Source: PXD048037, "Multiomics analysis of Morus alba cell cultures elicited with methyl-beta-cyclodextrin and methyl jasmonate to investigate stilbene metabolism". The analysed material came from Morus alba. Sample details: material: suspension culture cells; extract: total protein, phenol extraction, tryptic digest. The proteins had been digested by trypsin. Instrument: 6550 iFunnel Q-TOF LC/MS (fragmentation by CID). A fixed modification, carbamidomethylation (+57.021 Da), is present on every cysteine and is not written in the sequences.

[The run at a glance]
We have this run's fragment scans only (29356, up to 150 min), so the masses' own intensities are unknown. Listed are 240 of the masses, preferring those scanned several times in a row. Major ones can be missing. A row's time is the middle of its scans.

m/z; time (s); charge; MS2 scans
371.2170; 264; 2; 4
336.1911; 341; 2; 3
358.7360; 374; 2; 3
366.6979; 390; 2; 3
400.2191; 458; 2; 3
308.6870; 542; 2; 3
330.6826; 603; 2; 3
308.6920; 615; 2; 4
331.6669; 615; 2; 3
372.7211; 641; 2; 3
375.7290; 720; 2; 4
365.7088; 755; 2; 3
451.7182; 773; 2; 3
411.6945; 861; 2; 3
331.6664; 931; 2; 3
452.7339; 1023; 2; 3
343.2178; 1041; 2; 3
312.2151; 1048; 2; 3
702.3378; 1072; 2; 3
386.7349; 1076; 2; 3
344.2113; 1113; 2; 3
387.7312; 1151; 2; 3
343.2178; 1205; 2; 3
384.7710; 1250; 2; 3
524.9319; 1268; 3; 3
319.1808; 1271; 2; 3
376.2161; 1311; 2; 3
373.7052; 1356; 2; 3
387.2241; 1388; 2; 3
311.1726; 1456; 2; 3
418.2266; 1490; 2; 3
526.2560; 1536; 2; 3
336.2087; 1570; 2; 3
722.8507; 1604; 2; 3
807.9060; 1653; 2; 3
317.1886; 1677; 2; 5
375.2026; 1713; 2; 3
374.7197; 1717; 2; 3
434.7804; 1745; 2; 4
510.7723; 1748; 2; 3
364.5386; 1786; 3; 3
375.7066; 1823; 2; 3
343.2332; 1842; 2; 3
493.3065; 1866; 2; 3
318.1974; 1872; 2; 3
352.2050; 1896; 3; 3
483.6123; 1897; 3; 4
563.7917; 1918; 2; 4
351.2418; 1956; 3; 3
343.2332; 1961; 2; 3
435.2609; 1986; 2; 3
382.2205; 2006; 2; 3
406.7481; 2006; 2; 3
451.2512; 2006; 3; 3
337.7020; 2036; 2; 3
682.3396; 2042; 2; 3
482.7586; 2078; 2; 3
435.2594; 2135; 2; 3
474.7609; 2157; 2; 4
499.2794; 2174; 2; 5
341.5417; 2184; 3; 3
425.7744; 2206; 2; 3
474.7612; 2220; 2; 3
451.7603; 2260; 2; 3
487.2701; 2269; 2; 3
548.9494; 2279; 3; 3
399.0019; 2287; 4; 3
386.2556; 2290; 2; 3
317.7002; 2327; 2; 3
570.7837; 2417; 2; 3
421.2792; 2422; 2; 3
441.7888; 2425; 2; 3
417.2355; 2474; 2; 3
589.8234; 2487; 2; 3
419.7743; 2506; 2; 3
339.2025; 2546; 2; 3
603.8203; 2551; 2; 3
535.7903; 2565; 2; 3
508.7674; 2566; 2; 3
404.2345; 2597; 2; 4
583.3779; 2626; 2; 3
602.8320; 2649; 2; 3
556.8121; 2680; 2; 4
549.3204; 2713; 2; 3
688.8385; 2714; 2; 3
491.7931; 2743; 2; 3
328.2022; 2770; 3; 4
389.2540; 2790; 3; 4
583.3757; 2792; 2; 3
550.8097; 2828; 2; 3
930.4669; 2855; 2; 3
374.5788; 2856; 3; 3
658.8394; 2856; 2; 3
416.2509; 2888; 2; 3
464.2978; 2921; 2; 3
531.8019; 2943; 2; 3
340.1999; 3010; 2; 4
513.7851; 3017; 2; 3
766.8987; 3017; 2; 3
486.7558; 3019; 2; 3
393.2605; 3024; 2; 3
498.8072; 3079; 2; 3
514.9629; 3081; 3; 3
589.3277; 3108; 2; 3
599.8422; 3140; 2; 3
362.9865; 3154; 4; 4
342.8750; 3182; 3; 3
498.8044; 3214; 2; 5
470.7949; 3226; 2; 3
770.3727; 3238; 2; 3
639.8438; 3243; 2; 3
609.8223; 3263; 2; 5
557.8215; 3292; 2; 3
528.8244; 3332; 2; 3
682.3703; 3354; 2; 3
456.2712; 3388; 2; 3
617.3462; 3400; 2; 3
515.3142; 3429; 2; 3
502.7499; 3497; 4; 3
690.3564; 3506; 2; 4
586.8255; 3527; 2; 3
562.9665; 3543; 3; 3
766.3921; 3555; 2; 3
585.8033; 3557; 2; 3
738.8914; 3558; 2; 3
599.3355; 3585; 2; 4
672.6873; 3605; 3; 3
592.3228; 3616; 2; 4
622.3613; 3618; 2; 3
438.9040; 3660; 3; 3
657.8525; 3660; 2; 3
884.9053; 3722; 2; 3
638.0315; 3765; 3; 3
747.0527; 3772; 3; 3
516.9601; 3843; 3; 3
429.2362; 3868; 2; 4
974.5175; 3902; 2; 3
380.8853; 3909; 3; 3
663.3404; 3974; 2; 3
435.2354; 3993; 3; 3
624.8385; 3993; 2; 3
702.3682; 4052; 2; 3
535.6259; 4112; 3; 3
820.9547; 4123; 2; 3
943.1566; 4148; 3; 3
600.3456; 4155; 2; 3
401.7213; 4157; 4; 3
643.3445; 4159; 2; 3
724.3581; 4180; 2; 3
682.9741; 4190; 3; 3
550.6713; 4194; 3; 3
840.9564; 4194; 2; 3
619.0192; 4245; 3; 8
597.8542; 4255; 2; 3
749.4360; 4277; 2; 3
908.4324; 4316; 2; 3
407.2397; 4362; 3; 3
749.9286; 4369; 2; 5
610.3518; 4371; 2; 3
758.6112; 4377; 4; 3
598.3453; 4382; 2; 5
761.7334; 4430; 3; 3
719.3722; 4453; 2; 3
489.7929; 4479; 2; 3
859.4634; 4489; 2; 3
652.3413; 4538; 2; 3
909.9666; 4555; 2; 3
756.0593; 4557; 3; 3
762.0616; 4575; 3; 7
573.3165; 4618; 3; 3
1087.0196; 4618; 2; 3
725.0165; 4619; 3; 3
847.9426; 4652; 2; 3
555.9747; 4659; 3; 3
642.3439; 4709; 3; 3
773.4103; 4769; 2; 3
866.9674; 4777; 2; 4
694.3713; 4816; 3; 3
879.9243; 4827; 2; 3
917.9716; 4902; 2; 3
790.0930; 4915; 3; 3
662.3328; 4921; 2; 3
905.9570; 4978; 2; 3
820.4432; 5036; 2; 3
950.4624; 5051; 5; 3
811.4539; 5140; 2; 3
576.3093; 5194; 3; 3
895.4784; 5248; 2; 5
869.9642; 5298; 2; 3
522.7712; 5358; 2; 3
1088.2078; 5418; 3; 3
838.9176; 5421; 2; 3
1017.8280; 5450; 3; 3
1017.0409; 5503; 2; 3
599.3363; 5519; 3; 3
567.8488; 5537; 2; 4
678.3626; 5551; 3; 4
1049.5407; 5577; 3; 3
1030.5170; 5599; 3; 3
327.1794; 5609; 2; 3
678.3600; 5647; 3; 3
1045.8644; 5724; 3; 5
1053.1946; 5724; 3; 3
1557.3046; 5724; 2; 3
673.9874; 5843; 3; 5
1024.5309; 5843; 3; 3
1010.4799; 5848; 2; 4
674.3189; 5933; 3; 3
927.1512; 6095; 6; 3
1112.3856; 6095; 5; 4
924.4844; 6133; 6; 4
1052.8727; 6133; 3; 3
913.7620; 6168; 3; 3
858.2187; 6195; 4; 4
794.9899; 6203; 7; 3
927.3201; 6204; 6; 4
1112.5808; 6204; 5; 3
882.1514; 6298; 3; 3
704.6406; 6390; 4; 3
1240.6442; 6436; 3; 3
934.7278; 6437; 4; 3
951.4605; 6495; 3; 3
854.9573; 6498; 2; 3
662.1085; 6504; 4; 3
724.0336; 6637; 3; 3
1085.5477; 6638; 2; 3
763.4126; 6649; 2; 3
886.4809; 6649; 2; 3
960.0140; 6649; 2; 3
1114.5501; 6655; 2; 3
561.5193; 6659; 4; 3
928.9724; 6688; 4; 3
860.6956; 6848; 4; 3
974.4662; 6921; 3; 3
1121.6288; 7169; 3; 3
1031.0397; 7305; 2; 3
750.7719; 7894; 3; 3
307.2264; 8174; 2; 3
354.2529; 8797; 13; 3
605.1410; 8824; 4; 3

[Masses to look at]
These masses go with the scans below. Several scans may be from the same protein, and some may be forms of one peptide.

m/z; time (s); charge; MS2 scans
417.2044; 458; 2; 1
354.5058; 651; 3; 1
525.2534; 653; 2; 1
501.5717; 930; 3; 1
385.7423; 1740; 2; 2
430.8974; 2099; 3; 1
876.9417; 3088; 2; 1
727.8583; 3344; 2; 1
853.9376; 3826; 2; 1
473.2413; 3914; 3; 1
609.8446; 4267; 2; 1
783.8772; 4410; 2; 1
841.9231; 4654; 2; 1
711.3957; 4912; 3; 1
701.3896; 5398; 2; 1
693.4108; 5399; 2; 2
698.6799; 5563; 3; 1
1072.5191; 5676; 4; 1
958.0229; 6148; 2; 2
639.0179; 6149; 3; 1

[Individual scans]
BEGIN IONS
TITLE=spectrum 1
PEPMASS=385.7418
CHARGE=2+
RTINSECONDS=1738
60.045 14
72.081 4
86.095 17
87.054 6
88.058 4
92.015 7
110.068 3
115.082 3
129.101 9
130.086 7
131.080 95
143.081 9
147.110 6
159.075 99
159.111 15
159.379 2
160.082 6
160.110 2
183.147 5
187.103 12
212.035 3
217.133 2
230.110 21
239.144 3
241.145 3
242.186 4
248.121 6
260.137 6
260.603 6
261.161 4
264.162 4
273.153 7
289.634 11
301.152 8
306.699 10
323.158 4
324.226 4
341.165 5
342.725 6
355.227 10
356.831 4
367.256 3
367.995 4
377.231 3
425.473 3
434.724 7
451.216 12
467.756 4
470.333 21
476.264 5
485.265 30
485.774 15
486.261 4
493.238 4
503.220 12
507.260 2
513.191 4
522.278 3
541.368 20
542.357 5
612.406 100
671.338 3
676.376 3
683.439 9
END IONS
Identified fragments: 470.333 y4, 541.368 y5 +A, 612.406 y6 +A, 683.439 y7 +A, 159.075 b2 +SA, 230.110 b3 +A, 301.152 b4 +A, 129.101 y1-H2O, 130.086 y1-NH3, 242.186 y2-H2O, 60.045 a1, 131.080 a2, 273.153 a4, 377.231 precursor-NH3++, 143.081 internal AA, 324.226 internal PLL, 86.095 imm. L/I
Peptide candidates:
* SAAAPLLK, 98%
Source protein: protein-L-isoaspartate(D-aspartate) O-methyltransferase (L484_018948, W9RSM5, Morus notabilis)

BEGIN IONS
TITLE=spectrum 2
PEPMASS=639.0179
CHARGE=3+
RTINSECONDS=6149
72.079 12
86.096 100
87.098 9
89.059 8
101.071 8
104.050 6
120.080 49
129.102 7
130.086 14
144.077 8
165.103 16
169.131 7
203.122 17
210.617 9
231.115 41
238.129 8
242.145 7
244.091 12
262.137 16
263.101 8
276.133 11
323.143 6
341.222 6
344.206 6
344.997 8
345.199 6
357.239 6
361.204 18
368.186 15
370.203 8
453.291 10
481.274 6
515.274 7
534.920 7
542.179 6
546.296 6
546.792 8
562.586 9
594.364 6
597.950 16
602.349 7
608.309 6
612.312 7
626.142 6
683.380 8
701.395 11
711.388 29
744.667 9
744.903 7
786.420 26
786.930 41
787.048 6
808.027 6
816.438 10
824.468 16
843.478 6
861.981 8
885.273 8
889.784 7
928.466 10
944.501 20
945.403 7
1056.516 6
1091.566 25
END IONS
Identified fragments: 262.137 y2 +DK, 361.204 y3 +V, 816.438 y7, 944.501 y8 +Q, 1091.566 y9 +F, 546.296 y9++, 786.420 y14++, 231.115 b2 +MV, 344.206 b3 +I, 711.388 b7, 824.468 b8 +I, 129.102 y1-H2O, 130.086 y1-NH3, 203.122 a2, 244.091 internal QD, 276.133 internal FQ, 481.274 internal PVGNI, 72.079 imm. V, 86.096 imm. L/I, 101.071 imm. Q, 104.050 imm. M, 120.080 imm. F, 87.098 imm. L/I isotope
Peptide candidates:
* MVIPVGNIFQDLQVVDK, 99%
Source protein: protein-L-isoaspartate(D-aspartate) O-methyltransferase (L484_018948, W9RSM5, Morus notabilis)

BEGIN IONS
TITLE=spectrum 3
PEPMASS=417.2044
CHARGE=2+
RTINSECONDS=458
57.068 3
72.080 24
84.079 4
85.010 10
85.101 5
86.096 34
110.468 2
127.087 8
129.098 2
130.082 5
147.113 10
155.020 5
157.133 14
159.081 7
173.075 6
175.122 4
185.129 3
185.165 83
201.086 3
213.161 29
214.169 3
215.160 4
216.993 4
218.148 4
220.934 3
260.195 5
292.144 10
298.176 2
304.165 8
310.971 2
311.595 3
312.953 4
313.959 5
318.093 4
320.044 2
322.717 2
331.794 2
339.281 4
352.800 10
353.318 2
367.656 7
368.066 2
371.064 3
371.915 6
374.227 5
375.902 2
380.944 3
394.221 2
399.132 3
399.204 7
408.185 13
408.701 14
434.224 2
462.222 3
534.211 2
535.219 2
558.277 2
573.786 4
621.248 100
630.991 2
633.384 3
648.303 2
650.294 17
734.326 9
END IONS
Identified fragments: 175.122 y1 +R, 304.165 y2 +E, 534.211 y4 +DD, 621.248 y5 +S, 734.326 y6 +I, 213.161 b2 +VI, 185.165 a2, 318.093 internal SDD, 72.080 imm. V, 86.096 imm. L/I
Peptide candidates:
* VISDDER, 90%
Source protein: PB1 domain-containing protein (L484_017330, W9RRN1, Morus notabilis)

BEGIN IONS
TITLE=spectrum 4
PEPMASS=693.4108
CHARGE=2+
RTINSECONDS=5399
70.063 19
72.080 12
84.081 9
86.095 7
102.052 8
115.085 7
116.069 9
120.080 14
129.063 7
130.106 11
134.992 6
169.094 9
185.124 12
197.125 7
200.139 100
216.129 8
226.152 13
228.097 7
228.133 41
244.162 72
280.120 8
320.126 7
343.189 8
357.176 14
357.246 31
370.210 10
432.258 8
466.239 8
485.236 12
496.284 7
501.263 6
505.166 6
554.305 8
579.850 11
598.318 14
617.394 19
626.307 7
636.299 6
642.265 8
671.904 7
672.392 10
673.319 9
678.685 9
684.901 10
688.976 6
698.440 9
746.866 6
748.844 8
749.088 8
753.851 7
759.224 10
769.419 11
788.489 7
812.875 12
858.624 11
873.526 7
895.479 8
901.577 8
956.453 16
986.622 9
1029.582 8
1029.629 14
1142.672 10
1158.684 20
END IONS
Identified fragments: none
Peptide candidates: unknown

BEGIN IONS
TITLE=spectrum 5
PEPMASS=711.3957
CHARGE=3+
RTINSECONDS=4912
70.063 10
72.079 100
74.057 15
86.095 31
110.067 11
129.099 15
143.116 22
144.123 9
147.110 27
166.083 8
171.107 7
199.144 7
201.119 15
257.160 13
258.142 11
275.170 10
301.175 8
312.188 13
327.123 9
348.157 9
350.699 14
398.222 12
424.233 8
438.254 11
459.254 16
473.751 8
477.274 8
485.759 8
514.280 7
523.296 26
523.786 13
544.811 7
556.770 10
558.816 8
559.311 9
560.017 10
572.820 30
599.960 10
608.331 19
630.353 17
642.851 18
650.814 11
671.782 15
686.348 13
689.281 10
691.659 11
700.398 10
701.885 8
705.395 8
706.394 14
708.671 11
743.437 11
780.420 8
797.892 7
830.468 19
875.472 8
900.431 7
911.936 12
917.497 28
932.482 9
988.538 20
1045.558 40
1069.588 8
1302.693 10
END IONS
Identified fragments: 147.110 y1 +K, 275.170 y2 +Q, 630.353 y5 +QNI, 743.437 y6 +I, 830.468 y7 +S, 917.497 y8 +S, 459.254 y8++, 988.538 y9 +A, 706.394 b7, 932.482 b9 +PE, 1045.558 b10 +L, 523.296 b10++, 572.820 b11++ +V, 608.331 b12++ +A, 1302.693 b13 +S, 257.160 y2-H2O, 258.142 y2-NH3, 485.759 y9-H2O++, 1069.588 y10-H2O, 514.280 b10-H2O++, 642.851 b13-H2O++, 143.116 a2, 705.395 precursor-H2O+++, 70.063 imm. P, 72.079 imm. V, 86.095 imm. L/I
Peptide candidates:
* AVGVEHIPELVASSIQNIQK, 99%
Source protein: protein-L-isoaspartate(D-aspartate) O-methyltransferase (L484_018948, W9RSM5, Morus notabilis)

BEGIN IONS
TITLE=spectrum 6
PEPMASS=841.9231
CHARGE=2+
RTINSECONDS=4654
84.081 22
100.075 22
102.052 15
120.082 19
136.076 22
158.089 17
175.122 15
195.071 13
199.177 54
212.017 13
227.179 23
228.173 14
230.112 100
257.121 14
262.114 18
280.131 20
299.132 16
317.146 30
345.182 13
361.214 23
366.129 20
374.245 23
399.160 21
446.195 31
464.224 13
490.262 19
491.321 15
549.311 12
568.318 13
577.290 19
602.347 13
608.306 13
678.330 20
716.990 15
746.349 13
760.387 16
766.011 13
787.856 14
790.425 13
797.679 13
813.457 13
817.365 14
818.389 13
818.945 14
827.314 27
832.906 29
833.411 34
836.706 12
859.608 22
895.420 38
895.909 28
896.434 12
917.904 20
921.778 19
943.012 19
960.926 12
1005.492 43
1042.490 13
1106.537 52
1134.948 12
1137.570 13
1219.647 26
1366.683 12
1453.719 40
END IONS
Identified fragments: none
Peptide candidates: unknown

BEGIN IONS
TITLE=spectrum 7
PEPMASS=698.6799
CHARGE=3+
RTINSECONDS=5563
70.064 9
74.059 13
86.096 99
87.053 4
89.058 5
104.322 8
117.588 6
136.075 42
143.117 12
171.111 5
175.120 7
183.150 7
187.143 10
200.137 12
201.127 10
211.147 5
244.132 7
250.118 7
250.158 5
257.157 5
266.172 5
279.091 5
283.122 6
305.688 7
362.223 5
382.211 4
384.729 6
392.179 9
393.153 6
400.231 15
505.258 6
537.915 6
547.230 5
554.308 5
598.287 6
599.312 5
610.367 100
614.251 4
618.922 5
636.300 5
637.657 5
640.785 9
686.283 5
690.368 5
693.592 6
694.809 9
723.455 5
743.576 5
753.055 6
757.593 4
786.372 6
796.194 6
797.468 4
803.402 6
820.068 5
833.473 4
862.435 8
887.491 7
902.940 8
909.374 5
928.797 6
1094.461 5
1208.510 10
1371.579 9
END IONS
Identified fragments: 175.120 y1 +R, 400.231 y3 +PQ, 257.157 y4++ +I, 610.367 y5 +P, 305.688 y5++, 723.455 y6 +I, 362.223 y6++, 392.179 b3 +IYD, 505.258 b4 +L, 636.300 b5 +M, 1094.461 b9, 1208.510 b10 +N, 1371.579 b11 +Y, 599.312 y10-NH3++, 786.372 y13-H2O++, 70.064 imm. P, 86.096 imm. L/I, 136.075 imm. Y
Peptide candidates:
* IYDLMDEVDNYIPIPQR, 99%
Source protein: Elongation factor Tu (L484_001831, W9S434, Morus notabilis)

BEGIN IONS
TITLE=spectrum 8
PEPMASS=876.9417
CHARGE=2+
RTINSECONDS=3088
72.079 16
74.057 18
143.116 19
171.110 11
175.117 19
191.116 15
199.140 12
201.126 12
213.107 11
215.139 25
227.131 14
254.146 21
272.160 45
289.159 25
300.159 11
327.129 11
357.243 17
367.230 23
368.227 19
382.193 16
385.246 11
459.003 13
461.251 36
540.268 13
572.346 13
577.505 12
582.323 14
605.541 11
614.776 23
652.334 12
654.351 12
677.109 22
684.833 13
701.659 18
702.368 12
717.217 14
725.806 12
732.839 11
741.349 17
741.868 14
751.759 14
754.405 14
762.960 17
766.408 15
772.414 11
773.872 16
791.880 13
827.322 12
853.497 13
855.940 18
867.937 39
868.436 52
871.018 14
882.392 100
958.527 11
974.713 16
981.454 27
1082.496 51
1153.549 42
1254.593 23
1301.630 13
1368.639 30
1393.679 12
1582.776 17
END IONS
Identified fragments: 175.117 y1 +R, 289.159 y2 +N, 461.251 y4 +TA, 882.392 y7 +EYE, 981.454 y8 +V, 1082.496 y9 +T, 1153.549 y10 +A, 1254.593 y11 +T, 1368.639 y12 +N, 684.833 y12++, 1582.776 y14 +TI, 791.880 y14++, 171.110 b2 +GI, 272.160 b3 +T, 385.246 b4 +I, 772.414 b8, 1393.679 b13, 732.839 y13-NH3++, 254.146 b3-H2O, 367.230 b4-H2O, 582.323 b6-H2O, 654.351 b7-NH3, 754.405 b8-H2O, 143.116 a2, 867.937 precursor-H2O++, 868.436 precursor-NH3++, 215.139 internal IT, 72.079 imm. V
Peptide candidates:
* GITINTATVEYETANR, 99%
Source protein: Elongation factor Tu (L484_001831, W9S434, Morus notabilis)

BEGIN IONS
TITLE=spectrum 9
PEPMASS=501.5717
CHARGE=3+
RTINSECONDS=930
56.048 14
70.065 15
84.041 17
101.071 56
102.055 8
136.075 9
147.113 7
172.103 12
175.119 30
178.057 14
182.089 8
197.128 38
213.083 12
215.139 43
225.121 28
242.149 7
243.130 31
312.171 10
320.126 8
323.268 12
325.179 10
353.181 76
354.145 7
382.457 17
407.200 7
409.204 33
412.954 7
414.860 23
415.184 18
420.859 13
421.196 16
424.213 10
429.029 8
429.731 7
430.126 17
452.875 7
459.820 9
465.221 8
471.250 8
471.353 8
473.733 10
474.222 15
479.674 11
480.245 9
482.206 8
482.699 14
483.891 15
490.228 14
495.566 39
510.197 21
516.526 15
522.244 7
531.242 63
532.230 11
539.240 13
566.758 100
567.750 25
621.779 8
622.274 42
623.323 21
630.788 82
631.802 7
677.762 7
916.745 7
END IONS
Identified fragments: 175.119 y1 +R, 623.323 y5, 312.171 y5++, 409.204 y7++ +GH, 473.733 y8++ +E, 531.242 y9++ +D, 566.758 y10++ +A, 630.788 y11++ +Q, 420.859 y11+++, 243.130 b2 +EL, 465.221 y8-NH3++, 522.244 y9-H2O++, 621.779 y11-H2O++, 622.274 y11-NH3++, 225.121 b2-H2O, 353.181 b3-H2O, 424.213 b4-H2O, 539.240 b5-H2O, 102.055 a1, 215.139 a2, 495.566 precursor-H2O+++, 242.149 internal LQ, 70.065 imm. P, 101.071 imm. Q, 421.196 y11+++ isotope
Peptide candidates:
* ELQADEGHPDVHR, 99%
Source protein: Uncharacterized protein (L484_001701, W9R7K2, Morus notabilis)

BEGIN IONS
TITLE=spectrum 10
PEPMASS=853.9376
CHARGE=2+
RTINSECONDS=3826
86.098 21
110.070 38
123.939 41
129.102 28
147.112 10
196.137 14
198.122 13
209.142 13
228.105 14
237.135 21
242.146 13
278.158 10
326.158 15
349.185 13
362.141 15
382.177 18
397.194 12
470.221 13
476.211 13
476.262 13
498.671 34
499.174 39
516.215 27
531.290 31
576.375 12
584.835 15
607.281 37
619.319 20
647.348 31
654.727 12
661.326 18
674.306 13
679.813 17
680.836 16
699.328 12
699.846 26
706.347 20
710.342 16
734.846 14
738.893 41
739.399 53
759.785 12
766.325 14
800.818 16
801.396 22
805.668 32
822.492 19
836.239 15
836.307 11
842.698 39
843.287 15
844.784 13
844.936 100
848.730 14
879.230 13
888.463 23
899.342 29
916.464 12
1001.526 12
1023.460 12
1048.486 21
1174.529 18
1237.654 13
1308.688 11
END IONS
Identified fragments: 147.112 y1 +K, 531.290 y5, 1001.526 y9, 1237.654 y11 +HV, 1308.688 y12 +A, 738.893 y14++ +PA, 470.221 b5, 607.281 b6 +H, 706.347 b7 +V, 129.102 y1-H2O, 844.936 precursor-H2O++, 476.262 internal PAAHV, 86.098 imm. L/I, 110.070 imm. H, 739.399 y14++ isotope
Peptide candidates:
* ETPAAHVIELDVPGMK, 90%
Source protein: SHSP domain-containing protein (L484_016474, W9QR81, Morus notabilis)

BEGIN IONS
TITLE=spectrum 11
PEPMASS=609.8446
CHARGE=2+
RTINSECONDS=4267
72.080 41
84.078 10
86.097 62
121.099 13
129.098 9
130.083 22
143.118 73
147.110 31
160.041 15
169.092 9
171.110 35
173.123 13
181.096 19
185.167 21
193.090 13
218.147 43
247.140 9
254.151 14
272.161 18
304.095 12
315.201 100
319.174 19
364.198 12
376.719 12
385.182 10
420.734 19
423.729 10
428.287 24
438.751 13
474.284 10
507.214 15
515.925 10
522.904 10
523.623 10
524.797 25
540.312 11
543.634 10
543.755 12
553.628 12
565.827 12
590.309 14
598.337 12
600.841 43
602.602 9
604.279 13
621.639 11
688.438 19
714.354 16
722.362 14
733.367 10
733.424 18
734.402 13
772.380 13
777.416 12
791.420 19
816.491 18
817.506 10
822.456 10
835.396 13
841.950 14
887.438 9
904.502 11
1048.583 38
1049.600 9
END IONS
Identified fragments: 218.147 y2 +AK, 315.201 y3 +P, 428.287 y4 +L, 688.438 y6 +FL, 816.491 y7 +Q, 1048.583 y9 +TM, 524.797 y9++, 171.110 b2 +AV, 272.161 b3 +T, 791.420 b7, 904.502 b8 +L, 565.827 y10-NH3++, 254.151 b3-H2O, 143.118 a2, 600.841 precursor-H2O++, 72.080 imm. V, 86.097 imm. L/I
Peptide candidates:
* AVTMQFLLPAK, 90%
Source protein: Heme-binding-like protein (L484_023627, W9RGH7, Morus notabilis)

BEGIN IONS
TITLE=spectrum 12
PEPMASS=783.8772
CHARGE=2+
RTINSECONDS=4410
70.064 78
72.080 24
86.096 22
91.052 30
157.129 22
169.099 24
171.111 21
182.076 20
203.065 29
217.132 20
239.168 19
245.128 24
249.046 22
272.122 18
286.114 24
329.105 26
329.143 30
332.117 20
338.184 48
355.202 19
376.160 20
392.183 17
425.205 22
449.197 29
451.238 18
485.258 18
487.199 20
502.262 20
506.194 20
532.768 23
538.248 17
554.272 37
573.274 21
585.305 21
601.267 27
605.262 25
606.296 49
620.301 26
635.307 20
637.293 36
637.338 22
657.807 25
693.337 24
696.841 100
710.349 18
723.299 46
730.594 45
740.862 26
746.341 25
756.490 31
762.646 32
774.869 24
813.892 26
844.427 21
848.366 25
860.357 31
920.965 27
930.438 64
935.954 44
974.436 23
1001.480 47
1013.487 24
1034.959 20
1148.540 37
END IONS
Identified fragments: 329.143 y2 +FY, 554.272 y4 +PQ, 710.349 y5 +R, 930.438 y7 +GY, 1001.480 y8 +A, 1148.540 y9 +F, 696.841 y11++ +PF, 272.122 b3 +SSP, 637.293 b6 +FFA, 1013.487 b9 +GYR, 693.337 b12++ +PQF, 774.869 precursor-H2O++, 70.064 imm. P
Peptide candidates:
* SSPFFAGYRPQFY, 99%
Source protein: Elongation factor Tu (L484_001831, W9S434, Morus notabilis)

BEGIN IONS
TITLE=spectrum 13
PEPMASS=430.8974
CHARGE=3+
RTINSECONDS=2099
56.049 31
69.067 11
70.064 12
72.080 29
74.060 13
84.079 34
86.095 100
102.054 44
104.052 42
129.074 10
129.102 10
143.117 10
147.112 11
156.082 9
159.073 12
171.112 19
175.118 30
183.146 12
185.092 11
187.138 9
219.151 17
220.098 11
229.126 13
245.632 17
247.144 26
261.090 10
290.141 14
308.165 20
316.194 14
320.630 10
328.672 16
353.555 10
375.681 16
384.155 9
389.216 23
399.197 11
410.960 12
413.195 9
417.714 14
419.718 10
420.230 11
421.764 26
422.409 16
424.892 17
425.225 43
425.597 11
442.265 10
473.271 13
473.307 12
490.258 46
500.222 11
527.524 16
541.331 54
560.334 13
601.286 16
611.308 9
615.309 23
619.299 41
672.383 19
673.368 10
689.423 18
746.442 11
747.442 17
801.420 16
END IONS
Identified fragments: 175.118 y1 +R, 290.141 y2 +D, 389.216 y3 +V, 490.258 y4 +T, 245.632 y4++, 619.299 y5 +E, 375.681 y6++ +M, 442.265 b4, 541.331 b5 +V, 672.383 b6 +M, 801.420 b7 +E, 601.286 y5-H2O, 424.892 precursor-H2O+++, 425.225 precursor-NH3+++, 72.080 imm. V, 74.060 imm. T, 84.079 imm. K-NH3, 102.054 imm. E, 104.052 imm. M
Peptide candidates:
* KVAE[Methyl]VMETVDR, 65%
* K[Methyl]VAEVMETVDR, 25%
Same sequence; the site is what is uncertain.
Source protein: protein-L-isoaspartate(D-aspartate) O-methyltransferase (L484_018948, W9RSM5, Morus notabilis)

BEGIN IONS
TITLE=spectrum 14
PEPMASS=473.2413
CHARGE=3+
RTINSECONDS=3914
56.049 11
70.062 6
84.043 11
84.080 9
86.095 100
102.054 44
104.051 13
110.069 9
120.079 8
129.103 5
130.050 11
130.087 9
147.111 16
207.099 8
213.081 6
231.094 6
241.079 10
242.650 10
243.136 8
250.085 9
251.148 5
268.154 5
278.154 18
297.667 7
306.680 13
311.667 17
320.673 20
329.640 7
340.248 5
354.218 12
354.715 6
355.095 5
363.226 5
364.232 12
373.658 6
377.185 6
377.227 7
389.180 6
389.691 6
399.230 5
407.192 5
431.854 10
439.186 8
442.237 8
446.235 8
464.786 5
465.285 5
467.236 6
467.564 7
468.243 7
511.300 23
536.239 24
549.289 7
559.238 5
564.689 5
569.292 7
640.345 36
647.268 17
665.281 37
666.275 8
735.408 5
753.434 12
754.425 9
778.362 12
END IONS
Identified fragments: 147.111 y1 +K, 278.154 y2 +M, 407.192 y3 +E, 536.239 y4 +E, 665.281 y5 +E, 778.362 y6 +L, 389.691 y6++, 251.148 b2 +LH, 364.232 b3 +L, 511.300 b4 +F, 640.345 b5 +E, 320.673 b5++, 753.434 b6 +L, 129.103 y1-H2O, 130.087 y1-NH3, 389.180 y3-H2O, 647.268 y5-H2O, 311.667 b5-H2O++, 735.408 b6-H2O, 467.236 precursor-H2O+++, 467.564 precursor-NH3+++, 84.043 imm. E-H2O, 84.080 imm. K-NH3, 86.095 imm. L/I, 102.054 imm. E, 104.051 imm. M, 110.069 imm. H, 120.079 imm. F
Peptide candidates:
* LHLFELEEEMK, 99%
Source protein: Uncharacterized protein (L484_001701, W9R7K2, Morus notabilis)

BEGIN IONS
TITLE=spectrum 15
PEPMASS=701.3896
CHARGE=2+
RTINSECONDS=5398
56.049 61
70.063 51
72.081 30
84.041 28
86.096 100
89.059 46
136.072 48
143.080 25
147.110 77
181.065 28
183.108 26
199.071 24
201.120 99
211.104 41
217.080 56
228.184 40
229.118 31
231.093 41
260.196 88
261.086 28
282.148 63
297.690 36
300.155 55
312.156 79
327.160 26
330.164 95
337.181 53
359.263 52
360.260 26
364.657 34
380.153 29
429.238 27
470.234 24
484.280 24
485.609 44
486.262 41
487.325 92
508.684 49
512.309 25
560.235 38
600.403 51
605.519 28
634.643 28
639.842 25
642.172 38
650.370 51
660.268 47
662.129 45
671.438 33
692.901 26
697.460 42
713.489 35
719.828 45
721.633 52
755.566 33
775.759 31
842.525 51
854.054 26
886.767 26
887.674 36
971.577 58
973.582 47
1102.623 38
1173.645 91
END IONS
Identified fragments: 147.110 y1 +K, 260.196 y2 +I, 359.263 y3 +V, 487.325 y4 +Q, 600.403 y5 +L, 713.489 y6 +L, 842.525 y7 +E, 971.577 y8 +E, 1102.623 y9 +M, 1173.645 y10 +A, 229.118 b2 +EV, 300.155 b3 +A, 560.235 b5 +ME, 211.104 b2-H2O, 282.148 b3-H2O, 201.120 a2, 72.081 imm. V, 86.096 imm. L/I
Peptide candidates:
* EVAMEELLQVIK, 99%
Source protein: DUF1499 domain-containing protein (L484_022429, W9QS21, Morus notabilis)

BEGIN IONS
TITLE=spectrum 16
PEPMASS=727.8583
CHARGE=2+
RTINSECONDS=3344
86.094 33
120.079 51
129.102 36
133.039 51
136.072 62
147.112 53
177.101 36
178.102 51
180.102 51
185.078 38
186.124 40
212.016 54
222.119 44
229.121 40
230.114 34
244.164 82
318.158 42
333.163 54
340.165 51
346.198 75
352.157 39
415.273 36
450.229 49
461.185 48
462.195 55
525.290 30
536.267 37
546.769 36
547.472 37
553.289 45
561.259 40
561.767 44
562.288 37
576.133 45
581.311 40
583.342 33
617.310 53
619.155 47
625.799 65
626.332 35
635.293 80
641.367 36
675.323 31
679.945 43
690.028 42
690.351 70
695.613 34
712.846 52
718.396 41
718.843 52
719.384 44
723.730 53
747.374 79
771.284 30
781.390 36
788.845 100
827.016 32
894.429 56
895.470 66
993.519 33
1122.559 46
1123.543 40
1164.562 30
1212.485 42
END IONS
Identified fragments: 147.112 y1 +K, 553.289 y5, 690.351 y6 +H, 747.374 y7 +G, 894.429 y8 +F, 993.519 y9 +V, 1122.559 y10 +E, 561.767 y10++, 625.799 y11++ +Q, 462.195 b4, 561.259 b5 +V, 129.102 y1-H2O, 536.267 y5-NH3, 617.310 y11-NH3++, 177.101 a2, 718.843 precursor-H2O++, 120.079 imm. F
Peptide candidates:
* GFQEVFGHGFTTK, 99%
Source protein: Uncharacterized protein (L484_001701, W9R7K2, Morus notabilis)

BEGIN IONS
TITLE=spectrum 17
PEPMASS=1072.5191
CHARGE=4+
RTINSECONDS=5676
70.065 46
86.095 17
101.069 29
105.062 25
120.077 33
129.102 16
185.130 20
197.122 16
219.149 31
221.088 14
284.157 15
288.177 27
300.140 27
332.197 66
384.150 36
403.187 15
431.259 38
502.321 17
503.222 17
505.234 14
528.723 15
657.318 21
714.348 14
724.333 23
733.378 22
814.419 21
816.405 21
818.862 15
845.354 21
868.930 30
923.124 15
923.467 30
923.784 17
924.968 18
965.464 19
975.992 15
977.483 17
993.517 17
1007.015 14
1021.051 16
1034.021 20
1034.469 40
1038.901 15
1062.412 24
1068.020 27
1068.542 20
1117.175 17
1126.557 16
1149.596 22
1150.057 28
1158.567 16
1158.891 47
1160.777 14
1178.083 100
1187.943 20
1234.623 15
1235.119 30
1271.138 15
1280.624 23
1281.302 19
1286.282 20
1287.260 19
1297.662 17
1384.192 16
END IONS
Identified fragments: 502.321 y4, 924.968 y16++, 1068.020 y19++ +NAT, 1178.083 y21++ +GY, 1234.623 y22++ +I, 1384.192 y25++ +PMA, 923.124 y25+++, 1158.567 y31+++, 1286.282 y35+++, 185.130 b2 +AL, 332.197 b3 +F, 431.259 b4 +V, 814.419 b8, 129.102 y1-H2O, 816.405 y14-NH3++, 384.150 internal PDGN, 70.065 imm. P, 86.095 imm. L/I, 923.467 y25+++ isotope, 1235.119 y22++ isotope
Peptide candidates:
* ALFVPDGNPPYFDSPMAIGYNATISAPHMHATCLQLLEK, 90%
Source protein: protein-L-isoaspartate(D-aspartate) O-methyltransferase (L484_018948, W9RSM5, Morus notabilis)

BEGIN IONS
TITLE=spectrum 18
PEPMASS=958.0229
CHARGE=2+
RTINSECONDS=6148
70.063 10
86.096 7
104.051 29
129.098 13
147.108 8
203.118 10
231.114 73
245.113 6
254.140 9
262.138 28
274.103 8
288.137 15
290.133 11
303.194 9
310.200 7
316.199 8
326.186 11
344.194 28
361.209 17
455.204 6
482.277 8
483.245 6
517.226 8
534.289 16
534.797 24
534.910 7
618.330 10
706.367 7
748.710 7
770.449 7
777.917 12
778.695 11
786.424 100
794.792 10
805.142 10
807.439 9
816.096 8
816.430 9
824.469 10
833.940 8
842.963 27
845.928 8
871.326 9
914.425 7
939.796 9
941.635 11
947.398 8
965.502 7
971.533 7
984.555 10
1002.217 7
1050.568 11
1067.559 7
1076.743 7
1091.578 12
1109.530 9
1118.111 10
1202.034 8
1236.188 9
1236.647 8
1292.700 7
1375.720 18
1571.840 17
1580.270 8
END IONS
The same neutral mass as scan 2, at another charge and at about the same time. The peaks in common include that scan's b2, b8, y2, y3, y9 and y14++.
Identified fragments: 262.138 y2 +DK, 361.209 y3 +V, 1091.578 y9, 1375.720 y12 +GNI, 1571.840 y14 +PV, 786.424 y14++, 842.963 y15++ +I, 231.114 b2 +MV, 344.194 b3 +I, 824.469 b8, 971.533 b9 +F, 245.113 y2-NH3, 777.917 y14-NH3++, 326.186 b3-H2O, 807.439 b8-NH3, 203.118 a2, 316.199 a3, 70.063 imm. P, 86.096 imm. L/I, 104.051 imm. M
Peptide candidates:
* MVIPVGNIFQDLQVVDK, 90%
Source protein: protein-L-isoaspartate(D-aspartate) O-methyltransferase (L484_018948, W9RSM5, Morus notabilis)

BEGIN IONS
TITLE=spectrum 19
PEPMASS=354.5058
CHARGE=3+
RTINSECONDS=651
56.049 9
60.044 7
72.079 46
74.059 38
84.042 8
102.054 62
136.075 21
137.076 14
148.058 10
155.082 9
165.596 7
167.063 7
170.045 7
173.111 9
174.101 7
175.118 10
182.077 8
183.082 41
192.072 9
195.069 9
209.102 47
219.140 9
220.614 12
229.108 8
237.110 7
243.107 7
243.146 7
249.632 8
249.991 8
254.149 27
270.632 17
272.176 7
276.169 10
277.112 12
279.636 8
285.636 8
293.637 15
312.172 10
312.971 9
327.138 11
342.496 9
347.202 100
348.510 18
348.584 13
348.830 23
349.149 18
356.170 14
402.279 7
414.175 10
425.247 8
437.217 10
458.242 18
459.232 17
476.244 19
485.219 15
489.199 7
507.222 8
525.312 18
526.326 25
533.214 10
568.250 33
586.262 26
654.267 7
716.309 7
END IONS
Identified fragments: 175.118 y1 +R, 276.169 y2 +T, 347.202 y3 +A, 476.244 y4 +E, 209.102 b2 +AH, 356.170 b3 +F, 485.219 b4 +E, 243.107 b4++, 586.262 b5 +T, 293.637 b5++, 458.242 y4-H2O, 568.250 b5-H2O, 349.149 b6-H2O++, 348.830 precursor-NH3+++, 414.175 internal HFE, 74.059 imm. T, 102.054 imm. E
Peptide candidates:
* AHFETEATR, 99%
Source protein: Eukaryotic peptide chain release factor GTP-binding subunit (L484_022727, W9SCB4, Morus notabilis)

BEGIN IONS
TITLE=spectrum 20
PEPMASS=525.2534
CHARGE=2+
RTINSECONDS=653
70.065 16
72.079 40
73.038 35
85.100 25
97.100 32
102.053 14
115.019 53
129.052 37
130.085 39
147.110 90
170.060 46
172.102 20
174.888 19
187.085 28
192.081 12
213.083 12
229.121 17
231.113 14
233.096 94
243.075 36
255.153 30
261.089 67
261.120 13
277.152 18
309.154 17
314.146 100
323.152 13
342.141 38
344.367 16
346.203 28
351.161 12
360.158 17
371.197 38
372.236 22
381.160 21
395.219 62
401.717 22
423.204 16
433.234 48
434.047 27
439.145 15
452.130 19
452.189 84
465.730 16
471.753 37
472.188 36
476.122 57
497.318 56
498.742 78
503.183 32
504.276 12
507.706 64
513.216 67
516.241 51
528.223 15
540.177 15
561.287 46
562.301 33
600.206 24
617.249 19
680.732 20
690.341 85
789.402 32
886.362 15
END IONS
Identified fragments: 147.110 y1 +K, 346.203 y3 +QA, 433.234 y4 +S, 504.276 y5 +A, 561.287 y6 +G, 690.341 y7 +E, 789.402 y8 +V, 261.089 b2 +EM, 360.158 b3 +V, 617.249 b6 +EGA, 130.085 y1-NH3, 243.075 b2-H2O, 342.141 b3-H2O, 886.362 b9-NH3, 102.053 a1, 233.096 a2, 516.241 precursor-H2O++, 72.079 imm. V
Peptide candidates:
* EMVEGASQAK, 99%
Source protein: PB1 domain-containing protein (L484_017330, W9RRN1, Morus notabilis)

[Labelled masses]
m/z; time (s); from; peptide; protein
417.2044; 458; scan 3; VISDDER; PB1 domain-containing protein (W9RRN1)
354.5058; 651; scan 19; AHFETEATR; Eukaryotic peptide chain release factor GTP-binding subunit (W9SCB4)
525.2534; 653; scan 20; EMVEGASQAK; PB1 domain-containing protein (W9RRN1)
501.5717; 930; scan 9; ELQADEGHPDVHR; Uncharacterized protein (W9R7K2)
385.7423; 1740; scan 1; SAAAPLLK; protein-L-isoaspartate(D-aspartate) O-methyltransferase (W9RSM5)
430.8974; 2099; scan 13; KVAE[Methyl]VMETVDR (site uncertain); protein-L-isoaspartate(D-aspartate) O-methyltransferase (W9RSM5)
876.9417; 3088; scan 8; GITINTATVEYETANR; Elongation factor Tu (W9S434)
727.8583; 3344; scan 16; GFQEVFGHGFTTK; Uncharacterized protein (W9R7K2)
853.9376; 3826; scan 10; ETPAAHVIELDVPGMK; SHSP domain-containing protein (W9QR81)
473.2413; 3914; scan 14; LHLFELEEEMK; Uncharacterized protein (W9R7K2)
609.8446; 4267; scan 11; AVTMQFLLPAK; Heme-binding-like protein (W9RGH7)
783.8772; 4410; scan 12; SSPFFAGYRPQFY; Elongation factor Tu (W9S434)
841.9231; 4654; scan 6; unlabelled; -
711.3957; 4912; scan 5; AVGVEHIPELVASSIQNIQK; protein-L-isoaspartate(D-aspartate) O-methyltransferase (W9RSM5)
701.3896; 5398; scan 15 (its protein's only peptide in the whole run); EVAMEELLQVIK; DUF1499 domain-containing protein (W9QS21) (rests on one peptide)
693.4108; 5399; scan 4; unlabelled; -
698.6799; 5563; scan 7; IYDLMDEVDNYIPIPQR; Elongation factor Tu (W9S434)
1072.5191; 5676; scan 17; ALFVPDGNPPYFDSPMAIGYNATISAPHMHATCLQLLEK; protein-L-isoaspartate(D-aspartate) O-methyltransferase (W9RSM5)
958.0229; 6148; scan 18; MVIPVGNIFQDLQVVDK; protein-L-isoaspartate(D-aspartate) O-methyltransferase (W9RSM5)
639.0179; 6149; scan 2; MVIPVGNIFQDLQVVDK; protein-L-isoaspartate(D-aspartate) O-methyltransferase (W9RSM5)

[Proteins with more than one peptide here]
- Scans 1, 2, 5, 13, 17 and 18: 5 peptides of protein-L-isoaspartate(D-aspartate) O-methyltransferase (L484_018948, W9RSM5, Morus notabilis). These scans cover residues 179-228, 260-287 and 334-350 of its 378 residues.
- Scans 3 and 20: 2 peptides of PB1 domain-containing protein (L484_017330, W9RRN1, Morus notabilis). These scans cover residues 244-253 and 368-374 of its 742 residues.
- Scans 7, 8 and 12: 3 peptides of Elongation factor Tu (L484_001831, W9S434, Morus notabilis). These scans cover residues 132-147, 271-287 and 402-414 of its 481 residues.
- Scans 9, 14 and 16: 3 peptides of Uncharacterized protein (L484_001701, W9R7K2, Morus notabilis). These scans cover residues 129-141, 160-172 and 290-300 of its 385 residues.